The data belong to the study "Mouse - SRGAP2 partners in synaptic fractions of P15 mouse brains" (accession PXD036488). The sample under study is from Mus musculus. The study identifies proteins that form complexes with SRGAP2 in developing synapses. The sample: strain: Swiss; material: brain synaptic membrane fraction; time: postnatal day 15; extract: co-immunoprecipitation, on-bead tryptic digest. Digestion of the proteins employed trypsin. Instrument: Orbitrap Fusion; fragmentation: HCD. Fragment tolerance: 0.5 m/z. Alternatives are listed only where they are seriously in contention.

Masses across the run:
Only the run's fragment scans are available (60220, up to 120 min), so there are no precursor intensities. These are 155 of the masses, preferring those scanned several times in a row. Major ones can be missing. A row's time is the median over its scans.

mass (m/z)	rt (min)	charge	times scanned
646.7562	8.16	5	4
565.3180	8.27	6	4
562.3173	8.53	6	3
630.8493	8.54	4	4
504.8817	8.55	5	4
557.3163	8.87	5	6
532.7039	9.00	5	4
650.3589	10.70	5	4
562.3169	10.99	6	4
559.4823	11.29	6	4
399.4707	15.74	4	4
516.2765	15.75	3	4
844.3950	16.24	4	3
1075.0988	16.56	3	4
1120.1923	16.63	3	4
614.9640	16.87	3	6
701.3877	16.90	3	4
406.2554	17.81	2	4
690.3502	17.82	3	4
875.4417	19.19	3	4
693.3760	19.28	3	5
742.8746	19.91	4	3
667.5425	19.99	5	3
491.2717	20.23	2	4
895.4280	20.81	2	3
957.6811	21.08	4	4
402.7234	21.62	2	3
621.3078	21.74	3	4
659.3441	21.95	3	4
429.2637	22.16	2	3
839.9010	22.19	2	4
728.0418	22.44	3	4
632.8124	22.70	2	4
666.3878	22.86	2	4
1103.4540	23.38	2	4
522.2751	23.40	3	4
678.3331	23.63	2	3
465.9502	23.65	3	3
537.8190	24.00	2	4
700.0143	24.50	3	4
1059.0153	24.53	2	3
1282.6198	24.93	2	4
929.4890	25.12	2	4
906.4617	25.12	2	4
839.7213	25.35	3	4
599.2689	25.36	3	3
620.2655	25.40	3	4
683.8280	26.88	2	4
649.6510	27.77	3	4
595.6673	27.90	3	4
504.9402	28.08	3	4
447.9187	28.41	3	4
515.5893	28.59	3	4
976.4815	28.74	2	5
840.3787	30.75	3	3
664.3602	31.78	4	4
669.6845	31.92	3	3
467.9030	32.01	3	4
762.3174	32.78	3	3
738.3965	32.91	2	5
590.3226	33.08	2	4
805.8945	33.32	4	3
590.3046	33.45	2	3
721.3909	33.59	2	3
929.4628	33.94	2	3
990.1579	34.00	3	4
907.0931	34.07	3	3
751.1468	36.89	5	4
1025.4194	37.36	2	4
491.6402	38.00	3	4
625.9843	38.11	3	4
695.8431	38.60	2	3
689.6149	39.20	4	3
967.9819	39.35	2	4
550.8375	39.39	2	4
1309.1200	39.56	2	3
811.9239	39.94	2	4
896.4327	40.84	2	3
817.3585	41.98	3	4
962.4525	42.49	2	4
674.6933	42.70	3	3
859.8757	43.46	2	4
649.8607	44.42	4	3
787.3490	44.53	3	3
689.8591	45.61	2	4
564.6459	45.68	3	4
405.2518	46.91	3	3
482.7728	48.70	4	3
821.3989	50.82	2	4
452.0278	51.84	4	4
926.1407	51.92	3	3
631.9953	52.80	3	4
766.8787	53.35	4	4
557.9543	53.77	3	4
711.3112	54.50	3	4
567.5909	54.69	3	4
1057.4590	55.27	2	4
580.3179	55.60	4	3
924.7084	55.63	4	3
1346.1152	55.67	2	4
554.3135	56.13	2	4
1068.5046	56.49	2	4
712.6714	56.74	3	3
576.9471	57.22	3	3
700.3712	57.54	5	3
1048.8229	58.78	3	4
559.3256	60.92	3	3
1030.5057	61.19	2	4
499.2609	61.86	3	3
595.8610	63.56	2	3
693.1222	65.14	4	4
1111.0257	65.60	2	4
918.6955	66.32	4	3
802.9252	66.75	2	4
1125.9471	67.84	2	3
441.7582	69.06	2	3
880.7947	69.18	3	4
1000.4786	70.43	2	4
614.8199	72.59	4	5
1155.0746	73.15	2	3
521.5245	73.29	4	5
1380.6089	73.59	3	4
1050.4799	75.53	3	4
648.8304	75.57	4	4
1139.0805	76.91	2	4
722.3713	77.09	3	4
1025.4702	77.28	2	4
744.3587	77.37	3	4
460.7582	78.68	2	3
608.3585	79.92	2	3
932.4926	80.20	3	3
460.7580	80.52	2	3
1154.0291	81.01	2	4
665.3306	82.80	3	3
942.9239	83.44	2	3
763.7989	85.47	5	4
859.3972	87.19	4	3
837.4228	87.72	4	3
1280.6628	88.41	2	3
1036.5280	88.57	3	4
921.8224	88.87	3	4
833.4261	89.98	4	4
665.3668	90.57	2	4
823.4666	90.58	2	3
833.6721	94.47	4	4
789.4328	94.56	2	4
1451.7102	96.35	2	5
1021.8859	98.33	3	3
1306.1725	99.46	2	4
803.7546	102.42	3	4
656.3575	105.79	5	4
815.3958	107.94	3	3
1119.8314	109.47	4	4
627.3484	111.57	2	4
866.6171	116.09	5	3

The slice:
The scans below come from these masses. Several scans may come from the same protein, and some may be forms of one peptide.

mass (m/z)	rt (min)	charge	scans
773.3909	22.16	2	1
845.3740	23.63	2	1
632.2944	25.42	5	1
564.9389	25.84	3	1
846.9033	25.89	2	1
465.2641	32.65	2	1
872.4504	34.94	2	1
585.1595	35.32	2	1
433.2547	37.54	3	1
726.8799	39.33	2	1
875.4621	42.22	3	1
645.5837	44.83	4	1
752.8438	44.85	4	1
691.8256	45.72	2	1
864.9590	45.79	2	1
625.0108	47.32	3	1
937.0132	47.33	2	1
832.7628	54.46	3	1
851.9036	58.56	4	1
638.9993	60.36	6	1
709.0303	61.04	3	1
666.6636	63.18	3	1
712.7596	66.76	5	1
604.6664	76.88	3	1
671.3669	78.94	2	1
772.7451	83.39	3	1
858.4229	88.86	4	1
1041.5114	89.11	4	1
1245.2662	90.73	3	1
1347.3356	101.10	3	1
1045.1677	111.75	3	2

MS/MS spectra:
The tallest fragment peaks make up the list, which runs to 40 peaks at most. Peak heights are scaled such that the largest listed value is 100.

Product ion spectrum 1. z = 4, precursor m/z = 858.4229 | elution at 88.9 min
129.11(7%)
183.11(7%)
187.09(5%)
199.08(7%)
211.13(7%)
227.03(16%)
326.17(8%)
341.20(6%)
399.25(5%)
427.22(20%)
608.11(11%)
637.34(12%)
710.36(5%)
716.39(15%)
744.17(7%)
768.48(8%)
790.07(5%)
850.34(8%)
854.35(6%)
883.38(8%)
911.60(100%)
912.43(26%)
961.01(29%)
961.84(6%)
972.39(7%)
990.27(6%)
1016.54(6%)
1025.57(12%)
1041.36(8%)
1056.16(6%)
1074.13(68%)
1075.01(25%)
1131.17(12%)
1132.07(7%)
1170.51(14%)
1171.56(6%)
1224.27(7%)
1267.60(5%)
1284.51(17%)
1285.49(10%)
What it could be:
  KANIPIMDTGENPEVPFPRDMIDLEANFEK, 0.90
Protein: V-type proton ATPase 116 kDa subunit a 1 (Atp6v0a1, Q9Z1G4)
Fragment matches:
y1-H2O: 129.11
b2-NH3: 183.11
a4: 399.25
b4: 427.22
y5 or y15+++: 608.11
b6: 637.34
y18+++: 716.39
b7: 768.48
y7: 850.34
b8: 883.38
y15++: 911.60
y16++: 961.01
y17-H2O++: 1016.54
y17++: 1025.57
b10: 1041.36
y18++: 1074.13
y19++: 1131.17
b11: 1170.51
b11 isotope: 1171.56
y21++: 1224.27
b12-NH3: 1267.60
b12: 1284.51
b12 isotope: 1285.49

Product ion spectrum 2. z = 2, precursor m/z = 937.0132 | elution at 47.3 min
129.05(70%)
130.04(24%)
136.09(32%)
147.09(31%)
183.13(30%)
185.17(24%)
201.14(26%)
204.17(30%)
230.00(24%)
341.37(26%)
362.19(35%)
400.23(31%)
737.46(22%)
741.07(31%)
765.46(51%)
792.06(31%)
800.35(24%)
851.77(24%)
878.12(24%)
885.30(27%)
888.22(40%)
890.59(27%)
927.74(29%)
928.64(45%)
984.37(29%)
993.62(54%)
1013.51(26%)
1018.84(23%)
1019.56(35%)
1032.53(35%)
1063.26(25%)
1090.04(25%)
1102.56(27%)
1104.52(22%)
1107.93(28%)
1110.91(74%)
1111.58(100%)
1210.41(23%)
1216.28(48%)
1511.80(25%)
What it could be:
  RTPSPLILDQNYINTK, 0.90
Protein: Cyclin-L1 (Ccnl1, Q52KE7)
Fragment matches:
a1 or y1-H2O: 129.05
imm. Y: 136.09
y1: 147.09
a2 or y2-H2O: 230.00
y3: 362.19
a7: 737.46
b7: 765.46
b9: 993.62
b10-NH3: 1104.52
b13: 1511.80

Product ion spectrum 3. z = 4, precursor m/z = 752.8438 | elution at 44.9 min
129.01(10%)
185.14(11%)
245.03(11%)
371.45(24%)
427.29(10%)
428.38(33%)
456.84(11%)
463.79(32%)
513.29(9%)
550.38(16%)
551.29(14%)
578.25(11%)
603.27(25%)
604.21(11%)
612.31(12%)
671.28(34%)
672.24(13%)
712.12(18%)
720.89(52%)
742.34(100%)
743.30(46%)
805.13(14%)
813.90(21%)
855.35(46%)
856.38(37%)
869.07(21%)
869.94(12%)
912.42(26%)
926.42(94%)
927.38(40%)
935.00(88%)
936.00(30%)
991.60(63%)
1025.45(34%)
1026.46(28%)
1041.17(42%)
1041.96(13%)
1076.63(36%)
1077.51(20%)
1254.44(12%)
What it could be:
  RQAAEDALAVINQQEDSSESCWNCGRK, 0.90
Protein: Protein CBFA2T1 (Runx1t1, Q61909)
Fragment matches:
y1-H2O or a1: 129.01
b4: 427.29
b8++: 428.38
b9++: 463.79
b10++: 513.29
b6: 671.28
b6 isotope: 672.24
b7: 742.34
b7 isotope: 743.30
b8: 855.35
b9: 926.42
b9 isotope: 927.38
b10: 1025.45
b10 isotope: 1026.46

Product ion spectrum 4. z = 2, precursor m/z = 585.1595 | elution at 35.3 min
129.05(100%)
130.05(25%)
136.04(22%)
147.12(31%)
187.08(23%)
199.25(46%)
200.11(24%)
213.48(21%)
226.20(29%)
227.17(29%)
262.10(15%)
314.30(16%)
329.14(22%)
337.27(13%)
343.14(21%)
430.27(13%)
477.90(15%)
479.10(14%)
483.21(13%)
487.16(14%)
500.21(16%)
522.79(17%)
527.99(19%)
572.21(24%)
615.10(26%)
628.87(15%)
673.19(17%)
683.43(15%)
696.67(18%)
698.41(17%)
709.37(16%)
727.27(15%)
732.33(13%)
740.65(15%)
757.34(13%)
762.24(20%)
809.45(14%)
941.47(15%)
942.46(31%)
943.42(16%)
What it could be: unassigned

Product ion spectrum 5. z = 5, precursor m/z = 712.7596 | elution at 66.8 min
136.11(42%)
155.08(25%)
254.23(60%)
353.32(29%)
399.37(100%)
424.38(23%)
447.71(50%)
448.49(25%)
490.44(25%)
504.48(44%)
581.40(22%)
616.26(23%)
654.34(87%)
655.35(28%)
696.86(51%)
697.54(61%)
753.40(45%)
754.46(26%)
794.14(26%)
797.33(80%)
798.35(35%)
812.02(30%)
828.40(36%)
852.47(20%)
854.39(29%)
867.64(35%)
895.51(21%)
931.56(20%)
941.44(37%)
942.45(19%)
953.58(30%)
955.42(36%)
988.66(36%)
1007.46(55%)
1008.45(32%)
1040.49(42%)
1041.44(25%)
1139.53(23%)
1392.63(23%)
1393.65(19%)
What it could be:
  RPHDYQPLPGMSENPSVYVPGVVSTVVPDSAHK, 0.90
Protein: Splicing factor U2AF 65 kDa subunit (U2af2, P26369)
Fragment matches:
imm. Y: 136.11
b2: 254.23
b6++: 399.37
y4-H2O: 424.38
b7++: 447.71
b8++: 504.48
b10++: 581.40
y6: 654.34
y6 isotope: 655.35
y14++: 696.86
y7: 753.40
y7 isotope: 754.46
b6: 797.33
b6 isotope: 798.35
b14++: 812.02
y16++: 828.40
y8: 852.47
y9 or b17++: 953.58
b8: 1007.46
b8 isotope: 1008.45
y10: 1040.49
y10 isotope: 1041.44
y11: 1139.53
y14: 1392.63
y14 isotope: 1393.65

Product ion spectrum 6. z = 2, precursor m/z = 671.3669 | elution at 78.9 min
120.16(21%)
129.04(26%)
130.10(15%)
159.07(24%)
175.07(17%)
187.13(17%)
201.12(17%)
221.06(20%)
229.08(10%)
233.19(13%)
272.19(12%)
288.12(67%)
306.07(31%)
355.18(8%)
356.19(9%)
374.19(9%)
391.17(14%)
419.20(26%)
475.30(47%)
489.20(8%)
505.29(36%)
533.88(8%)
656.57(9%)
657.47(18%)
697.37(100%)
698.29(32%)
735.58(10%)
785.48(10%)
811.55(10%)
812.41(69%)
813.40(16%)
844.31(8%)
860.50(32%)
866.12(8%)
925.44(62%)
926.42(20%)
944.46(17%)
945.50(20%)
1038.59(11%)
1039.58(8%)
What it could be:
  EAQEAQRLQLR, 0.90
Protein: Paladin (Pald1, P70261)
Fragment matches:
y1: 175.07
b2: 201.12
y2: 288.12
b6: 657.47

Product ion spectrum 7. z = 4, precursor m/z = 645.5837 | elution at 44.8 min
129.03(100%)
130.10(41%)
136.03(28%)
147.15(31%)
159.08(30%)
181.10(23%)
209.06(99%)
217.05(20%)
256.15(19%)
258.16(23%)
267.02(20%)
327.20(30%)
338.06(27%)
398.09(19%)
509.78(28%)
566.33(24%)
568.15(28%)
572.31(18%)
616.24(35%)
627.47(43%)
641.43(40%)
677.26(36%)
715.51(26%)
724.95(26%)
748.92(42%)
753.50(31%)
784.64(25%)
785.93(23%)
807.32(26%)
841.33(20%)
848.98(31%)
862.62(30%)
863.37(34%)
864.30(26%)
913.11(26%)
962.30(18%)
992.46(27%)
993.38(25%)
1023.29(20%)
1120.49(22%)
What it could be:
  AHEASSAVQHVNLLKEWSNSLEK selected as M+2, 0.99
Protein: TNF receptor-associated factor 3 (Traf3, Q60803)
Fragment matches:
y1-H2O: 129.03
y1: 147.15
imm. W: 159.08
a2: 181.10
b2: 209.06
y2-H2O: 258.16
b3: 338.06
b10++: 509.78
y14+++ or b16-H2O+++: 566.33
y5-H2O or b16+++: 572.31
b12++: 616.24
y6: 677.26
y14++: 848.98
y7: 863.37
y15++: 913.11
y16++: 962.30
y8: 992.46
y9: 1120.49

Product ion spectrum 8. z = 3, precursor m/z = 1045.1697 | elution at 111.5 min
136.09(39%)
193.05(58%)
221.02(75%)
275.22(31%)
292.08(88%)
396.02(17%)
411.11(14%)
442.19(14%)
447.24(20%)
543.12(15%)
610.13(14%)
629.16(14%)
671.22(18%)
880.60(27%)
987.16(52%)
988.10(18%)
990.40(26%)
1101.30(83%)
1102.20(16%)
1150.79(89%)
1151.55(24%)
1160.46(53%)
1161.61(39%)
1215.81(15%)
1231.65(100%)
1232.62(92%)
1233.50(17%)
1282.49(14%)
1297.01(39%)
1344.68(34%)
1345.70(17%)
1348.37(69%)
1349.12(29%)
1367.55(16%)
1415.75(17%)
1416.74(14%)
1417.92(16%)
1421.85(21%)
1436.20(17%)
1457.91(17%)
What it could be:
  GYAFCEYVDINVTDQAIAGLNGMQLGDKK, 0.99
Protein: Splicing factor U2AF 65 kDa subunit (U2af2, P26369)
Fragment matches:
imm. Y: 136.09
a2: 193.05
b2: 221.02
y2: 275.22
b3: 292.08
a4: 411.11
y4: 447.24
b6: 671.22
y17++: 880.60
y19++: 987.16
y9: 990.40
y21++: 1101.30
y22++: 1150.79
y11: 1160.46
y11 isotope: 1161.61
y12: 1231.65
y12 isotope: 1232.62
y24++: 1297.01
y13: 1344.68
y13 isotope: 1345.70
y25++: 1348.37
y14: 1415.75
y14 isotope: 1416.74
y26++: 1421.85

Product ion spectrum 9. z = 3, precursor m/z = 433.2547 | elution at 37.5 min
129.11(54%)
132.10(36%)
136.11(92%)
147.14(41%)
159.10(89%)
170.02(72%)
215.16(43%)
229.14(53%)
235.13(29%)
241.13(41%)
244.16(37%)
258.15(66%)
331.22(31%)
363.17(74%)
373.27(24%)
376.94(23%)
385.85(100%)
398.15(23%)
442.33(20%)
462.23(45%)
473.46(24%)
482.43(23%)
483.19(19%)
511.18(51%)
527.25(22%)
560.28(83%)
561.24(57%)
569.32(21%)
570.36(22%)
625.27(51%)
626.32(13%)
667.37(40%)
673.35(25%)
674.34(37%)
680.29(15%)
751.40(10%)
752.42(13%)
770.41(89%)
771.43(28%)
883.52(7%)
What it could be:
  WVELPITKSPK, 0.99
Protein: E3 ubiquitin-protein ligase MYCBP2 (Mycbp2, Q7TPH6)
Fragment matches:
y1-H2O: 129.11
y1: 147.14
imm. W: 159.10
y2: 244.16
a2: 258.15
y3: 331.22
y7-H2O++: 376.94
y7++: 385.85
b3-NH3: 398.15
y8++: 442.33
y5: 560.28
b5: 625.27
b5 isotope: 626.32
y6: 673.35
y7-H2O: 752.42
y7: 770.41
y7 isotope: 771.43
y8: 883.52

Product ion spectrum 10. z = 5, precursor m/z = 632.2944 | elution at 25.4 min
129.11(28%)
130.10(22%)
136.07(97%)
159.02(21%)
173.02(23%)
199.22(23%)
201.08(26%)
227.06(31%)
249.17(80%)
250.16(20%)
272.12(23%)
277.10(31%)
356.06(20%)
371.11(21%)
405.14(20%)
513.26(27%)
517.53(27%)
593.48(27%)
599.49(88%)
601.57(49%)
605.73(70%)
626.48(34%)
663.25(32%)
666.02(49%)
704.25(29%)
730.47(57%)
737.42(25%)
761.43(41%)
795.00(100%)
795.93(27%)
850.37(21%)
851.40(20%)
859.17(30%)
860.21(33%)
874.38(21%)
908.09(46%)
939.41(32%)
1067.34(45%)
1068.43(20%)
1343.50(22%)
What it could be:
  LYQDTRGSYGSDPEEEEYRQQLAAHSK, 0.90
Protein: Tight junction protein 2 (Tjp2, Q9Z0U1)
Fragment matches:
y1-H2O: 129.11
imm. Y: 136.07
a2: 249.17
b2: 277.10
y3: 371.11
b3: 405.14
y5: 513.26
y10++: 601.57
y15+++: 605.73
y6: 626.48
y11++: 666.02
y12++: 730.47
y7-NH3: 737.42
y13++: 795.00
y14++: 859.17
y15++: 908.09
b12: 1343.50

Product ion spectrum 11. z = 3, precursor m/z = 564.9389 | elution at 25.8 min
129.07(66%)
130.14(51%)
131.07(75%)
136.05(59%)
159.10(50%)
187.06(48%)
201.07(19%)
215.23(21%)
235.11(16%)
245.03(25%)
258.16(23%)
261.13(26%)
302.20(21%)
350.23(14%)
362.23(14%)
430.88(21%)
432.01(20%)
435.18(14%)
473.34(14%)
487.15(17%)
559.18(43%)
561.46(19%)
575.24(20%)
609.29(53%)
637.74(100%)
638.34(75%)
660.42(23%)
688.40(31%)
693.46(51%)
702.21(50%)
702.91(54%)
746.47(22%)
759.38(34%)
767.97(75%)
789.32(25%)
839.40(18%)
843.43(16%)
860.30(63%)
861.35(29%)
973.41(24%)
What it could be:
  SAMEGPFIADDRGAQK, 0.99
Protein: Centriolar coiled-coil protein of 110 kDa (Ccp110, Q7TSH4)
Fragment matches:
y1-H2O: 129.07
a2: 131.07
b2: 159.10
y2-NH3: 258.16
y8++: 430.88
y9++: 487.15
y11++: 609.29
y12++: 637.74
y13++ or b7-H2O: 702.21
y14++: 767.97
y7: 789.32
y8: 860.30
y8 isotope: 861.35
y9: 973.41

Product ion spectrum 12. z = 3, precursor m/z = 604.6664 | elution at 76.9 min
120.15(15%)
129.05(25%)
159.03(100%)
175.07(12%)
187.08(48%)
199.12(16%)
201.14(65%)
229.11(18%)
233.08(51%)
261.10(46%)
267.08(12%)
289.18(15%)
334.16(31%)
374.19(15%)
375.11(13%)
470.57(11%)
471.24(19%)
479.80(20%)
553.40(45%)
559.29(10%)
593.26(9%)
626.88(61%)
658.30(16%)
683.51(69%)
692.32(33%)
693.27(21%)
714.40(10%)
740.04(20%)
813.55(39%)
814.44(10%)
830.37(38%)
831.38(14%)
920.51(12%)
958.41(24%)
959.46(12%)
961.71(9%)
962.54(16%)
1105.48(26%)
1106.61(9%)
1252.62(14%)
What it could be:
  SVFIIFFQGDQLKNR, 0.99
Protein: V-type proton ATPase 116 kDa subunit a 1 (Atp6v0a1, Q9Z1G4)
Fragment matches:
imm. F: 120.15
a2: 159.03
y1: 175.07
b2: 187.08
y2: 289.18
b3: 334.16
y8-NH3++ or y8-H2O++: 471.24
y8++: 479.80
y9++: 553.40
y10++: 626.88
y5: 658.30
y11++: 683.51
y12++: 740.04
y13++: 813.55
y7: 830.37
y7 isotope: 831.38
y8: 958.41
y8 isotope: 959.46
y9: 1105.48
y9 isotope: 1106.61
y10: 1252.62

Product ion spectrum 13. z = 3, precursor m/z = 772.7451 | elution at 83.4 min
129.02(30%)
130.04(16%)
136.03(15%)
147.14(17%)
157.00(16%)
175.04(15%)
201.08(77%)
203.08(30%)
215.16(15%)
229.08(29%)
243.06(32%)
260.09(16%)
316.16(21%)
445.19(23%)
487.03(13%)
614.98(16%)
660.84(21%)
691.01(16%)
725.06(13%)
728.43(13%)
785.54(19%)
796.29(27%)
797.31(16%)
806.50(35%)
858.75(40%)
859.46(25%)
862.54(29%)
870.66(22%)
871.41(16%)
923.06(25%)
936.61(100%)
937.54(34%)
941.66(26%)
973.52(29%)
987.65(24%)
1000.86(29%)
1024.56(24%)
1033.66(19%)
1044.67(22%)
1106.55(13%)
What it could be:
  DLNTGVFNNQENEILKQIVK, 0.90
Protein: Potassium/sodium hyperpolarization-activated cyclic nucleotide-gated channel 1 (Hcn1, O88704)
Fragment matches:
y1-H2O: 129.02
y1: 147.14
a2: 201.08
b2: 229.08
y6 or y12++: 728.43
y13++: 785.54
y14++: 858.75
y17++: 987.65
y18++: 1044.67

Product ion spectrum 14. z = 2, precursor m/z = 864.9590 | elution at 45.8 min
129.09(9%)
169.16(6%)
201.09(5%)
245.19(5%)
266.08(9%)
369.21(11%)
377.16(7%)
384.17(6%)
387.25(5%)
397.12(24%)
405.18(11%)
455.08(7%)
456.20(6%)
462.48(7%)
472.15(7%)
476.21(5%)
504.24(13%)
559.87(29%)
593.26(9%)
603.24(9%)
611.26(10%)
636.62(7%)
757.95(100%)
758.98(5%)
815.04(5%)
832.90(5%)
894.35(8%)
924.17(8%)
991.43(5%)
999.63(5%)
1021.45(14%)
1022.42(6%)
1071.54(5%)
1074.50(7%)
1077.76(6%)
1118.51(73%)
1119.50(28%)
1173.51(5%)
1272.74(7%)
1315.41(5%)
What it could be:
  LTPPAMPPPPTTQGAPR, 0.90
Protein: Protein CBFA2T1 (Runx1t1, Q61909)
Fragment matches:
y8-H2O++: 405.18
y11++: 559.87
b6-H2O: 593.26
b6: 611.26
y15++: 757.95
y9: 924.17
b10: 999.63
y10: 1021.45
y10 isotope: 1022.42
y11: 1118.51
y11 isotope: 1119.50
a12: 1173.51

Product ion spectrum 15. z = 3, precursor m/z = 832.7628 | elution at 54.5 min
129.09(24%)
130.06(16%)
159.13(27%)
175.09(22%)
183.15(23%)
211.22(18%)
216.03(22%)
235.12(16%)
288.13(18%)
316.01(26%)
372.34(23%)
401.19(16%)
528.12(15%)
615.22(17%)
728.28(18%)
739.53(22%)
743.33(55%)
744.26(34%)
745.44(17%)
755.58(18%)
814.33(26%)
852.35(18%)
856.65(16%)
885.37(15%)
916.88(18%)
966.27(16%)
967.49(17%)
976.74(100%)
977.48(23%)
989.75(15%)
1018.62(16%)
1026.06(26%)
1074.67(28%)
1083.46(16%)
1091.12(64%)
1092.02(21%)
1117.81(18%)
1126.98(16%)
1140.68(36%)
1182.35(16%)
What it could be:
  WEGGDPGVSNQKTPTTILLTPER, 0.90
Protein: Heat shock 70 kDa protein 12A (Hspa12a, Q8K0U4)
Fragment matches:
imm. W: 159.13
y1: 175.09
a2: 288.13
b2: 316.01
y3: 401.19
y5: 615.22
y6: 728.28
b9: 885.37
y18-H2O++: 967.49
y18++: 976.74
y21++: 1091.12
y10: 1140.68

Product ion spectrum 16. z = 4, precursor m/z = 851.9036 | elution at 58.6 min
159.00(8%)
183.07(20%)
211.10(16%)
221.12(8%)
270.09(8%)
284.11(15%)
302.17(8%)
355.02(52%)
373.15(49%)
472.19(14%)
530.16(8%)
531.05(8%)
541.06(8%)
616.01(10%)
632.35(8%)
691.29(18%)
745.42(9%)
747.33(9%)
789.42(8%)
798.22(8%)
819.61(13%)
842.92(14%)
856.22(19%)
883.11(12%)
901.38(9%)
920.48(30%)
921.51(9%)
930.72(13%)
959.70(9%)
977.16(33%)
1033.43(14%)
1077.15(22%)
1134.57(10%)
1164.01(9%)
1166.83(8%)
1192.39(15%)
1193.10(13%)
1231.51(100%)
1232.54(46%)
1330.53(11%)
What it could be:
  RLSTSSLSSTGSSSLLEDSEDDLLSDSESRSR selected as M+1, 0.90
Protein: Inositol-trisphosphate 3-kinase A (Itpka, Q8R071)
Fragment matches:
b2: 270.09
b7++: 373.15
b11-H2O++: 530.16
b6: 632.35
b7: 745.42
y15++: 856.22
b9-H2O: 901.38
y16++: 920.48
y17++: 977.16
y18++: 1033.43
y19++: 1077.15
y21++: 1164.01
y22++: 1192.39
y25++: 1330.53

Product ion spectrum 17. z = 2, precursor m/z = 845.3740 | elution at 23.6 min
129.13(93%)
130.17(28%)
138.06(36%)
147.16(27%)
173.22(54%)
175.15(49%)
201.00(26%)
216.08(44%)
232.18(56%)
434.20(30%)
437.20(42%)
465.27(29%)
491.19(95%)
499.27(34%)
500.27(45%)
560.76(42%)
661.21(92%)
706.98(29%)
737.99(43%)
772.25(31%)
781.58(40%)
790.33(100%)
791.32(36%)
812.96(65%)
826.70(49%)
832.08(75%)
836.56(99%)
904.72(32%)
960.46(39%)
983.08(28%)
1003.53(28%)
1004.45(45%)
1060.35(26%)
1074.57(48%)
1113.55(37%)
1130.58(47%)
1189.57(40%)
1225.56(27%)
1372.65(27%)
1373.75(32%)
What it could be:
  GGGGSGQDNGLEGLGSDGR, 0.99
Protein: U1 small nuclear ribonucleoprotein 70 kDa (Snrnp70, Q62376)
Fragment matches:
y1: 175.15
a4: 201.00
y2: 232.18
y4: 434.20
y5: 491.19
y7: 661.21
y8: 790.33
y8 isotope: 791.32
parent-H2O++: 836.56
y10: 960.46
y11: 1074.57
y12: 1189.57

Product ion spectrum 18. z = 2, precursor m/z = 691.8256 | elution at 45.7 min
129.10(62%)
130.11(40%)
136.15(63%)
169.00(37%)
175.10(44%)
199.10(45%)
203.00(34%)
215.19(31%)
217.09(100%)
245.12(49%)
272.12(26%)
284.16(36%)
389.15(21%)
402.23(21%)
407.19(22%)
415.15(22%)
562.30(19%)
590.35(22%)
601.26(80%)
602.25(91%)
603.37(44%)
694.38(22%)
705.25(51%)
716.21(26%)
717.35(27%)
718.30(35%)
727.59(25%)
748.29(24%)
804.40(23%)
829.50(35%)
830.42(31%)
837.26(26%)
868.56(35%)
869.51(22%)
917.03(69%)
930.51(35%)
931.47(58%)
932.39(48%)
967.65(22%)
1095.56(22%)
What it could be:
  SDSYTLDPDTLR, 0.99
Protein: E3 ubiquitin-protein ligase MYCBP2 (Mycbp2, Q7TPH6)
Fragment matches:
imm. Y: 136.15
y1 or a2: 175.10
b2: 203.00
b3-H2O: 272.12
y3: 389.15
y7++: 415.15
y5: 601.26
y6: 716.21
y7: 829.50
y8: 930.51
b10: 1095.56

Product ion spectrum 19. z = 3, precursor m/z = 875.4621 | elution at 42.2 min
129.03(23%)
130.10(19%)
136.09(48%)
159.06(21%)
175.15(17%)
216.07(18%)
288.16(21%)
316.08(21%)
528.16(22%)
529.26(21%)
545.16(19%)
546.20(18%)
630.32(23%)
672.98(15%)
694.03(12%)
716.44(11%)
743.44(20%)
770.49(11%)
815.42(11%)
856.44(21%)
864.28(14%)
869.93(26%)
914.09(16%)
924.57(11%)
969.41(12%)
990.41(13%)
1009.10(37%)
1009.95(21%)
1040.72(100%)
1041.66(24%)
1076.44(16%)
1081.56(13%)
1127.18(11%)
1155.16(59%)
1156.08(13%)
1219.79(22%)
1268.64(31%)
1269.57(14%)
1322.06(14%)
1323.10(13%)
Relative to scan 15, this peptide measures about 128.10 Da heavier. The peaks in common include that scan's b2. Shifted by that mass, divided by the ion's charge: scan 15's y3 to 529.26 (y4 here), y5 to 743.44 (y6 here), y6 to 856.44 (y7 here), y10 to 1268.64 (y11 here), y18++ to 1040.72 (y19++ here).
What it could be:
  WEGGDPGVSNQKTPTTILLTPERK, 0.90
Protein: Heat shock 70 kDa protein 12A (Hspa12a, Q8K0U4)
Fragment matches:
y1-H2O: 129.03
imm. W: 159.06
a2: 288.16
b2: 316.08
y4: 529.26
b5: 545.16
y5: 630.32
y19+++: 694.03
y6: 743.44
y22+++: 770.49
y7: 856.44
y16++: 914.09
y19++: 1040.72
y22++: 1155.16
y23++: 1219.79
y11: 1268.64
y11 isotope: 1269.57

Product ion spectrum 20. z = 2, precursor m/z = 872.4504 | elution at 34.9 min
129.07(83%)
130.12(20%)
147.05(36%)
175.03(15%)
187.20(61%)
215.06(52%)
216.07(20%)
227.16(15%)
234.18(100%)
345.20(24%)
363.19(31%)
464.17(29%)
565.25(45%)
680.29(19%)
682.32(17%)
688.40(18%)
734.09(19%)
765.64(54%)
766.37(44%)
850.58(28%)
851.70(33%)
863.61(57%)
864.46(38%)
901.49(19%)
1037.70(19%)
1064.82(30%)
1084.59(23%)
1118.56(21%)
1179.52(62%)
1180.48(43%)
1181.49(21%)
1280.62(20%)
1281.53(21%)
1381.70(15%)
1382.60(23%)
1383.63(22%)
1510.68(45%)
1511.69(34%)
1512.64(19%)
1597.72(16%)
What it could be:
  TLFVARVNYDTTESK, 0.99
Protein: U1 small nuclear ribonucleoprotein 70 kDa (Snrnp70, Q62376)
Fragment matches:
y1-H2O: 129.07
y1: 147.05
a2: 187.20
b2: 215.06
y2: 234.18
y3-H2O or b3-NH3: 345.20
y3: 363.19
y4: 464.17
y5: 565.25
y6: 680.29
b6: 688.40
y13++: 765.64
parent-H2O++: 863.61
b8: 901.49
b10: 1179.52
b10 isotope: 1180.48
b11: 1280.62
b12: 1381.70
y12: 1382.60
y12 isotope: 1383.63
b13: 1510.68
b13 isotope: 1511.69
b14: 1597.72

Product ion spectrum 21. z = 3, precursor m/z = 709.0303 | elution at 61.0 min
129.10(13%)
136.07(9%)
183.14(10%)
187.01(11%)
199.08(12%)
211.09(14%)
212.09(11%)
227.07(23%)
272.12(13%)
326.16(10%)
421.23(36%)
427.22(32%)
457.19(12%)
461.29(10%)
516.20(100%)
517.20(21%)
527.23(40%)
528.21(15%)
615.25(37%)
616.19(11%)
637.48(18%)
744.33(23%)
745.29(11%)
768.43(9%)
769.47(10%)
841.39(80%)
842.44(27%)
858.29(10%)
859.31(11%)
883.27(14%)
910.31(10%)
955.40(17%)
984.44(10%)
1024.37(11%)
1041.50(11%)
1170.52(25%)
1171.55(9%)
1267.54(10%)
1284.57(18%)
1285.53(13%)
Relative to scan 1, this peptide measures about 1305.59 Da lighter. Recurring here: that scan's b4, b6, b7, b8, b10, b11 and b12. Moved by the same mass, divided by the ion's charge: scan 1's y18++ to 421.23 (y7++ here).
What it could be:
  KANIPIMDTGENPEVPFPR, 0.99
Protein: V-type proton ATPase 116 kDa subunit a 1 (Atp6v0a1, Q9Z1G4)
Fragment matches:
b2-NH3: 183.14
y2: 272.12
y7++: 421.23
b4: 427.22
y4: 516.20
y4 isotope: 517.20
y5: 615.25
y5 isotope: 616.19
b6: 637.48
y6: 744.33
y6 isotope: 745.29
b7: 768.43
y7: 841.39
y7 isotope: 842.44
b8: 883.27
y8: 955.40
b9: 984.44
b10: 1041.50
b11: 1170.52
b11 isotope: 1171.55
b12-NH3: 1267.54
b12: 1284.57
b12 isotope: 1285.53

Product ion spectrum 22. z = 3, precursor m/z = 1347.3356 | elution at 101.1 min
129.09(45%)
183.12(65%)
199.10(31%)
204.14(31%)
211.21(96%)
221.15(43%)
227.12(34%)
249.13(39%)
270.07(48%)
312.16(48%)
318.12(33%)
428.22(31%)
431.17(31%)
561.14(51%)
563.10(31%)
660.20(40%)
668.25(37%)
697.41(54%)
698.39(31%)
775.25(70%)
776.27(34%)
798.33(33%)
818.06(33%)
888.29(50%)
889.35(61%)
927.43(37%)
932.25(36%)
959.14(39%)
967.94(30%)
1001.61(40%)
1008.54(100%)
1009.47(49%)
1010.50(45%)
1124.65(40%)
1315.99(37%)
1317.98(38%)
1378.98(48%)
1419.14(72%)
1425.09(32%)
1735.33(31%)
What it could be:
  QN[Deamidated]PAQYLAQHEQLLLDASTTSPVDSSELLLDVNENGK selected as M+1, 0.40
  Q[Deamidated]NPAQYLAQHEQLLLDASTTSPVDSSELLLDVNENGK selected as M+1, 0.30
  QNPAQYLAQHEQLLLDASTTSPVDSSELLLDVNENGK selected as M+2, 0.10
Either deamidation, or the instrument picked a heavier isotope.
Protein: Protein CBFA2T1 (Runx1t1, Q61909)
Fragment matches (first sequence):
y1-H2O: 129.09
y2: 204.14
y3: 318.12
y5: 561.14
y6: 660.20
y7: 775.25
y7 isotope: 776.27
b7-H2O: 798.33
y8: 888.29
y18++: 959.14
b17++: 967.94
y9: 1001.61
y25++: 1315.99

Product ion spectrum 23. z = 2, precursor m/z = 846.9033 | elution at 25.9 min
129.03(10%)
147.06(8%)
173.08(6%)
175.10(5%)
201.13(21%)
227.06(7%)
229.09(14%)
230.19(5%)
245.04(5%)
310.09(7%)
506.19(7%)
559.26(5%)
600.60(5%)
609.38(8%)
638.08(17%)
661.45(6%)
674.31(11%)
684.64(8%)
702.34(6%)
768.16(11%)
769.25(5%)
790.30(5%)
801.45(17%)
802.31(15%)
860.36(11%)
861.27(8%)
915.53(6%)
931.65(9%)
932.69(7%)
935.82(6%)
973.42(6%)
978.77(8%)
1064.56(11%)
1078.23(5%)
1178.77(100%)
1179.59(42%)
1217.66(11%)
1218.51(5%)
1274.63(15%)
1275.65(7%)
The same neutral mass as scan 11, at another charge and at about the same time. Recurring here: scan 11's y8, y9, y11++, y12++ and y14++.
What it could be:
  SAMEGPFIADDRGAQK, 0.99
Protein: Centriolar coiled-coil protein of 110 kDa (Ccp110, Q7TSH4)
Fragment matches:
y1-H2O: 129.03
y1: 147.06
y5: 559.26
y11++: 609.38
y12++: 638.08
y6: 674.31
y14++: 768.16
y8: 860.36
y9: 973.42
y11: 1217.66
y11 isotope: 1218.51
y12: 1274.63
y12 isotope: 1275.65

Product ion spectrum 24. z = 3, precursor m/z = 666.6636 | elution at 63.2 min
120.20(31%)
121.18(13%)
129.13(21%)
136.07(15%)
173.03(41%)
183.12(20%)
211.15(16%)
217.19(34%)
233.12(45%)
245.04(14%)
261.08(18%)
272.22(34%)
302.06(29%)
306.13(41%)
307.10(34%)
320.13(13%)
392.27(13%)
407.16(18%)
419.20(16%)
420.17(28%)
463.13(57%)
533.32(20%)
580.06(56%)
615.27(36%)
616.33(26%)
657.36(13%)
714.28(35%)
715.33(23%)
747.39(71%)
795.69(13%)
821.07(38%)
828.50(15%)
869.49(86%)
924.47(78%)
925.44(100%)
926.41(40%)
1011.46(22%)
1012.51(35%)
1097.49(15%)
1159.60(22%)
What it could be:
  FLPFSFEHIREGKFDE, 0.90
Protein: V-type proton ATPase 116 kDa subunit a 1 (Atp6v0a1, Q9Z1G4)
Fragment matches:
imm. F: 120.20
a2: 233.12
y2-H2O: 245.04
b2: 261.08
y3-H2O: 392.27
y14+++: 580.06
y12++: 747.39
y13++: 821.07
y14++: 869.49

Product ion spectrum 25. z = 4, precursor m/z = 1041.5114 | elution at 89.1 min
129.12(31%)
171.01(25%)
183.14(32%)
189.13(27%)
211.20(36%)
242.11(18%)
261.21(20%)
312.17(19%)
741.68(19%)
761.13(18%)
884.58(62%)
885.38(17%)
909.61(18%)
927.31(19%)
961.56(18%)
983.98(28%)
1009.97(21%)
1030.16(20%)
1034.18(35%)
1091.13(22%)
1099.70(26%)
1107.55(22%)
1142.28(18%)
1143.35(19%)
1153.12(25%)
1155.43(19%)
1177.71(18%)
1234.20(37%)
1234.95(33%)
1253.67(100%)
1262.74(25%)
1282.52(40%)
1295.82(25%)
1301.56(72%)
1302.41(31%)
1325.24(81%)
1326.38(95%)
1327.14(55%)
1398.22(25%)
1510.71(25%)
What it could be:
  STAGSGPFYLMRELPGSTELTGSTNLITHYN[Deamidated]LEQAYNK selected as M+1, 0.30
  STAGSGPFYLMRELPGSTELTGSTN[Deamidated]LITHYNLEQAYNK selected as M+1, 0.30
  STAGSGPFYLMRELPGSTELTGSTNLITHYNLEQAYNK selected as M+2, 0.20
  STAGSGPFYLMRELPGSTELTGSTNLITHYNLEQ[Deamidated]AYNK selected as M+1, 0.05
Either deamidation, or the instrument picked a heavier isotope.
Protein: Mediator of RNA polymerase II transcription subunit 19 (Med19, Q8C1S0)
Fragment matches (first sequence):
y1-H2O: 129.12
b2-H2O: 171.01
b2: 189.13
b3-H2O: 242.11
y2: 261.21
y5++: 312.17
b18++: 927.31
y17++: 983.98
y19++: 1091.13
y9: 1143.35
y20++: 1155.43
y33+++: 1253.67
b36+++ or y35+++: 1301.56
b14: 1510.71

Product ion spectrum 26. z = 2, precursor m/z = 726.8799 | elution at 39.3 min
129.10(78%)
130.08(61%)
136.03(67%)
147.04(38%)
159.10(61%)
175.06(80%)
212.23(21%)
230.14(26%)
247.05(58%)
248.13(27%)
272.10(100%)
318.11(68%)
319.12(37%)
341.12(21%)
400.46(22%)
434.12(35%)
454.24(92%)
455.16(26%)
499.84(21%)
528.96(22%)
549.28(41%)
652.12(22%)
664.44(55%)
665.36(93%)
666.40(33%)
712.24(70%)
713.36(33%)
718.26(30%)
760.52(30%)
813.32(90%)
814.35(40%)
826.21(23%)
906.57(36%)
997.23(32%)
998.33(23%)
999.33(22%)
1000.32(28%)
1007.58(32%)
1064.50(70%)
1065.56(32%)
What it could be:
  MDAAGTLQPNPPLK, 0.99
Protein: TNF receptor-associated factor 3 (Traf3, Q60803)
Fragment matches:
y1-H2O: 129.10
y1: 147.04
b2: 247.05
b3: 318.11
y4: 454.24
y4 isotope: 455.16
y6: 665.36
y6 isotope: 666.40
y8: 906.57
y9: 1007.58
y10: 1064.50
y10 isotope: 1065.56

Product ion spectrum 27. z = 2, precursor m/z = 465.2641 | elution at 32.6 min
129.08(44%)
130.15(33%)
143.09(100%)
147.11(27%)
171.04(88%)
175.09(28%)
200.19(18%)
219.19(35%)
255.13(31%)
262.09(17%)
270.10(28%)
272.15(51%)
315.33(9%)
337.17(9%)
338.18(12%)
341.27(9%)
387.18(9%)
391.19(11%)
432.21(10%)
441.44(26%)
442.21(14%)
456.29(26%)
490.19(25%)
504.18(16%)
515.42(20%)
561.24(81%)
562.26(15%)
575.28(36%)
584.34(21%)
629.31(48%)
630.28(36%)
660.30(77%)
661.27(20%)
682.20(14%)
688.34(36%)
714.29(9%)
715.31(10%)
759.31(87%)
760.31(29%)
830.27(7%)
What it could be:
  AVVVAWER, 0.80
Fragment matches:
a2: 143.09
b2: 171.04
y1: 175.09
b3: 270.10
parent-H2O++: 456.29
y3: 490.19
y4: 561.24
y4 isotope: 562.26
y5: 660.30
y5 isotope: 661.27
y6: 759.31
y6 isotope: 760.31

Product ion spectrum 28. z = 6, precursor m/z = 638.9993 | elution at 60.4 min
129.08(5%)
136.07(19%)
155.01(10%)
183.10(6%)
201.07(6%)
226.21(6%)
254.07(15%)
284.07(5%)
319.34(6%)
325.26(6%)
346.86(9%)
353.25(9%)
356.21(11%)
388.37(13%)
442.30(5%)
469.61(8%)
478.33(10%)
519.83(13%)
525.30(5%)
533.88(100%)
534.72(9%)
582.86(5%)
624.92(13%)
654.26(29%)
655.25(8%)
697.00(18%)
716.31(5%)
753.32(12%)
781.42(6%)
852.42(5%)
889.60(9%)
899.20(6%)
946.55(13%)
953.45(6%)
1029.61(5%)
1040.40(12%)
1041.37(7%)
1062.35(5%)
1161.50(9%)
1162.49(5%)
Against scan 5, this peptide measures about 269.19 Da heavier. Recurring here: scan 5's y6, y7, y8, y10 and y14++. Moved by the same mass, divided by the ion's charge: scan 5's b6++ to 533.88 (b8++ here), b14++ to 946.55 (b16++ here).
What it could be:
  IRRPHDYQPLPGMSENPSVYVPGVVSTVVPDSAHK, 0.90
Protein: Splicing factor U2AF 65 kDa subunit (U2af2, P26369)
Fragment matches:
y1-H2O: 129.08
imm. Y: 136.07
y2: 284.07
b6++: 388.37
y4: 442.30
b7++: 469.61
b8++: 533.88
y6: 654.26
y6 isotope: 655.25
y14++: 697.00
y7: 753.32
b13++: 781.42
y8: 852.42
b15++ or y26+++: 889.60
b16++: 946.55
y9: 953.45
b18-H2O++: 1029.61
y10: 1040.40
y10 isotope: 1041.37

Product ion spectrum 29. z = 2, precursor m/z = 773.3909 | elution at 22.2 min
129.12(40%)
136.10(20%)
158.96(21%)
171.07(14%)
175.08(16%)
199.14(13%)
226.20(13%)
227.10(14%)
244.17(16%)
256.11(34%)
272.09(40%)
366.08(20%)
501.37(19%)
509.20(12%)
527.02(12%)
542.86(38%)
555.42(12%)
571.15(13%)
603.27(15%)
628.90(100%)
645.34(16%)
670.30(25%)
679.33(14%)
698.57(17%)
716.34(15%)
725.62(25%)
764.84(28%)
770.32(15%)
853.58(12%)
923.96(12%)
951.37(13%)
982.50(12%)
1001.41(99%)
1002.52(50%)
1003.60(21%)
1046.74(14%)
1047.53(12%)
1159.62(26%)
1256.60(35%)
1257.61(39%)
What it could be:
  STTPGTPSTIETTPR, 0.99
Protein: Protein CBFA2T1 (Runx1t1, Q61909)
Fragment matches:
b2-H2O: 171.07
y1: 175.08
y2: 272.09
y9++: 501.37
y10-H2O++: 542.86
y5: 603.27
y12++: 628.90
y13-H2O++: 670.30
y13++: 679.33
y6: 716.34
y9: 1001.41
y9 isotope: 1002.52
y11: 1159.62
y12: 1256.60

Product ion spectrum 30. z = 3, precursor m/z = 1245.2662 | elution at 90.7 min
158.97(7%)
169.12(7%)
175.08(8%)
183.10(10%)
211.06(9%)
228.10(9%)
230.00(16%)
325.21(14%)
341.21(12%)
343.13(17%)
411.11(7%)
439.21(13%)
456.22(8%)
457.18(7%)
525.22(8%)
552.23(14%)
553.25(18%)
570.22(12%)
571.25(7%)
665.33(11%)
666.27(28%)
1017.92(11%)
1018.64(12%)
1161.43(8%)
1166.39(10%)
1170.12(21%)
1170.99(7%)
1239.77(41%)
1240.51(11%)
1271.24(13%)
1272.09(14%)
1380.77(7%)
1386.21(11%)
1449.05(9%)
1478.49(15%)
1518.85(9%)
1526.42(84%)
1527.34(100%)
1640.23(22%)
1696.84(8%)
What it could be:
  QTLINIPALNDSDSEVEDISEIESNRSFSPEER, 0.90
Protein: Tight junction protein 2 (Tjp2, Q9Z0U1)
Fragment matches:
y1: 175.08
b2: 230.00
b3-H2O: 325.21
b3: 343.13
b4-NH3: 439.21
b4: 456.22
b5-H2O: 552.23
b5-NH3: 553.25
b5: 570.22
b6-H2O: 665.33
b6-NH3: 666.27
y27+++: 1017.92
y20++: 1170.12
y22++: 1271.24
y27++: 1526.42
y29++: 1640.23

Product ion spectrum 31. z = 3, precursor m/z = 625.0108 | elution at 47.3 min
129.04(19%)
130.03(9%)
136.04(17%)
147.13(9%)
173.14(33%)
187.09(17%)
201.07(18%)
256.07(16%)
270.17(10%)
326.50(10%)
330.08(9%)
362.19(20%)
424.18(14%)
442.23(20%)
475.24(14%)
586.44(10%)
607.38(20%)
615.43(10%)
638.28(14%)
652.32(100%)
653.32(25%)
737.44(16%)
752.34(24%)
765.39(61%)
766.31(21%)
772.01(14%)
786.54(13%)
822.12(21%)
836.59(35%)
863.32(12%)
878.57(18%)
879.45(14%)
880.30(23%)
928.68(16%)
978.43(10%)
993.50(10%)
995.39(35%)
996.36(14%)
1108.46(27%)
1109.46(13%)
The same neutral mass as scan 2, in a different charge state and at about the same time. Recurring here: scan 2's b7, b9, y1 and y3.
What it could be:
  RTPSPLILDQNYINTK, 0.99
Protein: Cyclin-L1 (Ccnl1, Q52KE7)
Fragment matches:
a1 or y1-H2O: 129.04
imm. Y: 136.04
y1: 147.13
b5++: 270.17
y3: 362.19
b4-H2O: 424.18
b4: 442.23
y4: 475.24
y5: 638.28
b6: 652.32
b6 isotope: 653.32
a7: 737.44
y6: 752.34
b7: 765.39
b7 isotope: 766.31
b8: 878.57
y7: 880.30
y8-NH3: 978.43
b9: 993.50
y8: 995.39
y8 isotope: 996.36
y9: 1108.46
y9 isotope: 1109.46

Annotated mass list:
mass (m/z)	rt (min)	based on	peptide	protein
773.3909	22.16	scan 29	STTPGTPSTIETTPR	Runx1t1
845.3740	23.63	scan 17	GGGGSGQDNGLEGLGSDGR	Snrnp70
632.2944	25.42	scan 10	LYQDTRGSYGSDPEEEEYRQQLAAHSK	Tjp2
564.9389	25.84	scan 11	SAMEGPFIADDRGAQK	Ccp110
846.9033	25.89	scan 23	SAMEGPFIADDRGAQK	Ccp110
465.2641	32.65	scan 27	AVVVAWER (uncertain)	-
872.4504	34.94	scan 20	TLFVARVNYDTTESK	Snrnp70
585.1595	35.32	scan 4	not assigned	-
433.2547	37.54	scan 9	WVELPITKSPK	Mycbp2
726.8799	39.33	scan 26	MDAAGTLQPNPPLK	Traf3
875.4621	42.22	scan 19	WEGGDPGVSNQKTPTTILLTPERK	Hspa12a
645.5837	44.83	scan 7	AHEASSAVQHVNLLKEWSNSLEK selected as M+2	Traf3
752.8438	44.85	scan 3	RQAAEDALAVINQQEDSSESCWNCGRK	Runx1t1
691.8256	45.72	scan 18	SDSYTLDPDTLR	Mycbp2
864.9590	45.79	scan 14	LTPPAMPPPPTTQGAPR	Runx1t1
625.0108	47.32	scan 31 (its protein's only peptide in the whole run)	RTPSPLILDQNYINTK	Ccnl1 (rests on one peptide)
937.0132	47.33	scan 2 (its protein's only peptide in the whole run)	RTPSPLILDQNYINTK	Ccnl1 (rests on one peptide)
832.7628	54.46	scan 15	WEGGDPGVSNQKTPTTILLTPER	Hspa12a
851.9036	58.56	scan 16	RLSTSSLSSTGSSSLLEDSEDDLLSDSESRSR selected as M+1	Itpka
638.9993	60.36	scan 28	IRRPHDYQPLPGMSENPSVYVPGVVSTVVPDSAHK	U2af2
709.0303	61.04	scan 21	KANIPIMDTGENPEVPFPR	Atp6v0a1
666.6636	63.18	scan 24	FLPFSFEHIREGKFDE	Atp6v0a1
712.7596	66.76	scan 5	RPHDYQPLPGMSENPSVYVPGVVSTVVPDSAHK	U2af2
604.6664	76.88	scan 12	SVFIIFFQGDQLKNR	Atp6v0a1
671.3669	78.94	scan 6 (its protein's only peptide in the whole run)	EAQEAQRLQLR	Pald1 (rests on one peptide)
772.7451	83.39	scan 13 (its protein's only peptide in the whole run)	DLNTGVFNNQENEILKQIVK	Hcn1 (rests on one peptide)
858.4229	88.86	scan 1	KANIPIMDTGENPEVPFPRDMIDLEANFEK	Atp6v0a1
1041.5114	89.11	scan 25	STAGSGPFYLMRELPGSTELTGSTNLITHYN[Deamidated]LEQAYNK selected as M+1 (uncertain)	Med19
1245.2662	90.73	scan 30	QTLINIPALNDSDSEVEDISEIESNRSFSPEER	Tjp2
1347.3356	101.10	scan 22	QN[Deamidated]PAQYLAQHEQLLLDASTTSPVDSSELLLDVNENGK selected as M+1 (uncertain)	Runx1t1
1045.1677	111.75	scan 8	GYAFCEYVDINVTDQAIAGLNGMQLGDKK	U2af2

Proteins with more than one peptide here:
- Scans 1, 12, 21 and 24: 4 peptides of V-type proton ATPase 116 kDa subunit a 1 (Atp6v0a1, Q9Z1G4). These scans cover residues 74-103, 225-239 and 824-839 of its 839 residues.
- Scans 3, 14, 22 and 29: 4 peptides of Protein CBFA2T1 (Runx1t1, Q61909). These scans cover residues 24-40, 178-214, 468-494 and 563-577 of its 577 residues.
- Scans 5, 8 and 28: 3 peptides of Splicing factor U2AF 65 kDa subunit (U2af2, P26369). These scans cover residues 226-260 and 301-329 of its 475 residues.
- Scans 7 and 26: 2 peptides of TNF receptor-associated factor 3 (Traf3, Q60803). These scans cover residues 7-20 and 249-271 of its 567 residues.
- Scans 9 and 18: 2 peptides of E3 ubiquitin-protein ligase MYCBP2 (Mycbp2, Q7TPH6). These scans cover residues 571-581 and 2943-2954 of its 4749 residues.
- Scans 10 and 30: 2 peptides of Tight junction protein 2 (Tjp2, Q9Z0U1). These scans cover residues 367-399 and 1126-1152 of its 1167 residues.
- Scans 15 and 19: 2 peptides of Heat shock 70 kDa protein 12A (Hspa12a, Q8K0U4). These scans cover residues 87-110 of its 675 residues.
- Scans 17 and 20: 2 peptides of U1 small nuclear ribonucleoprotein 70 kDa (Snrnp70, Q62376). These scans cover residues 104-118 and 404-422 of its 448 residues.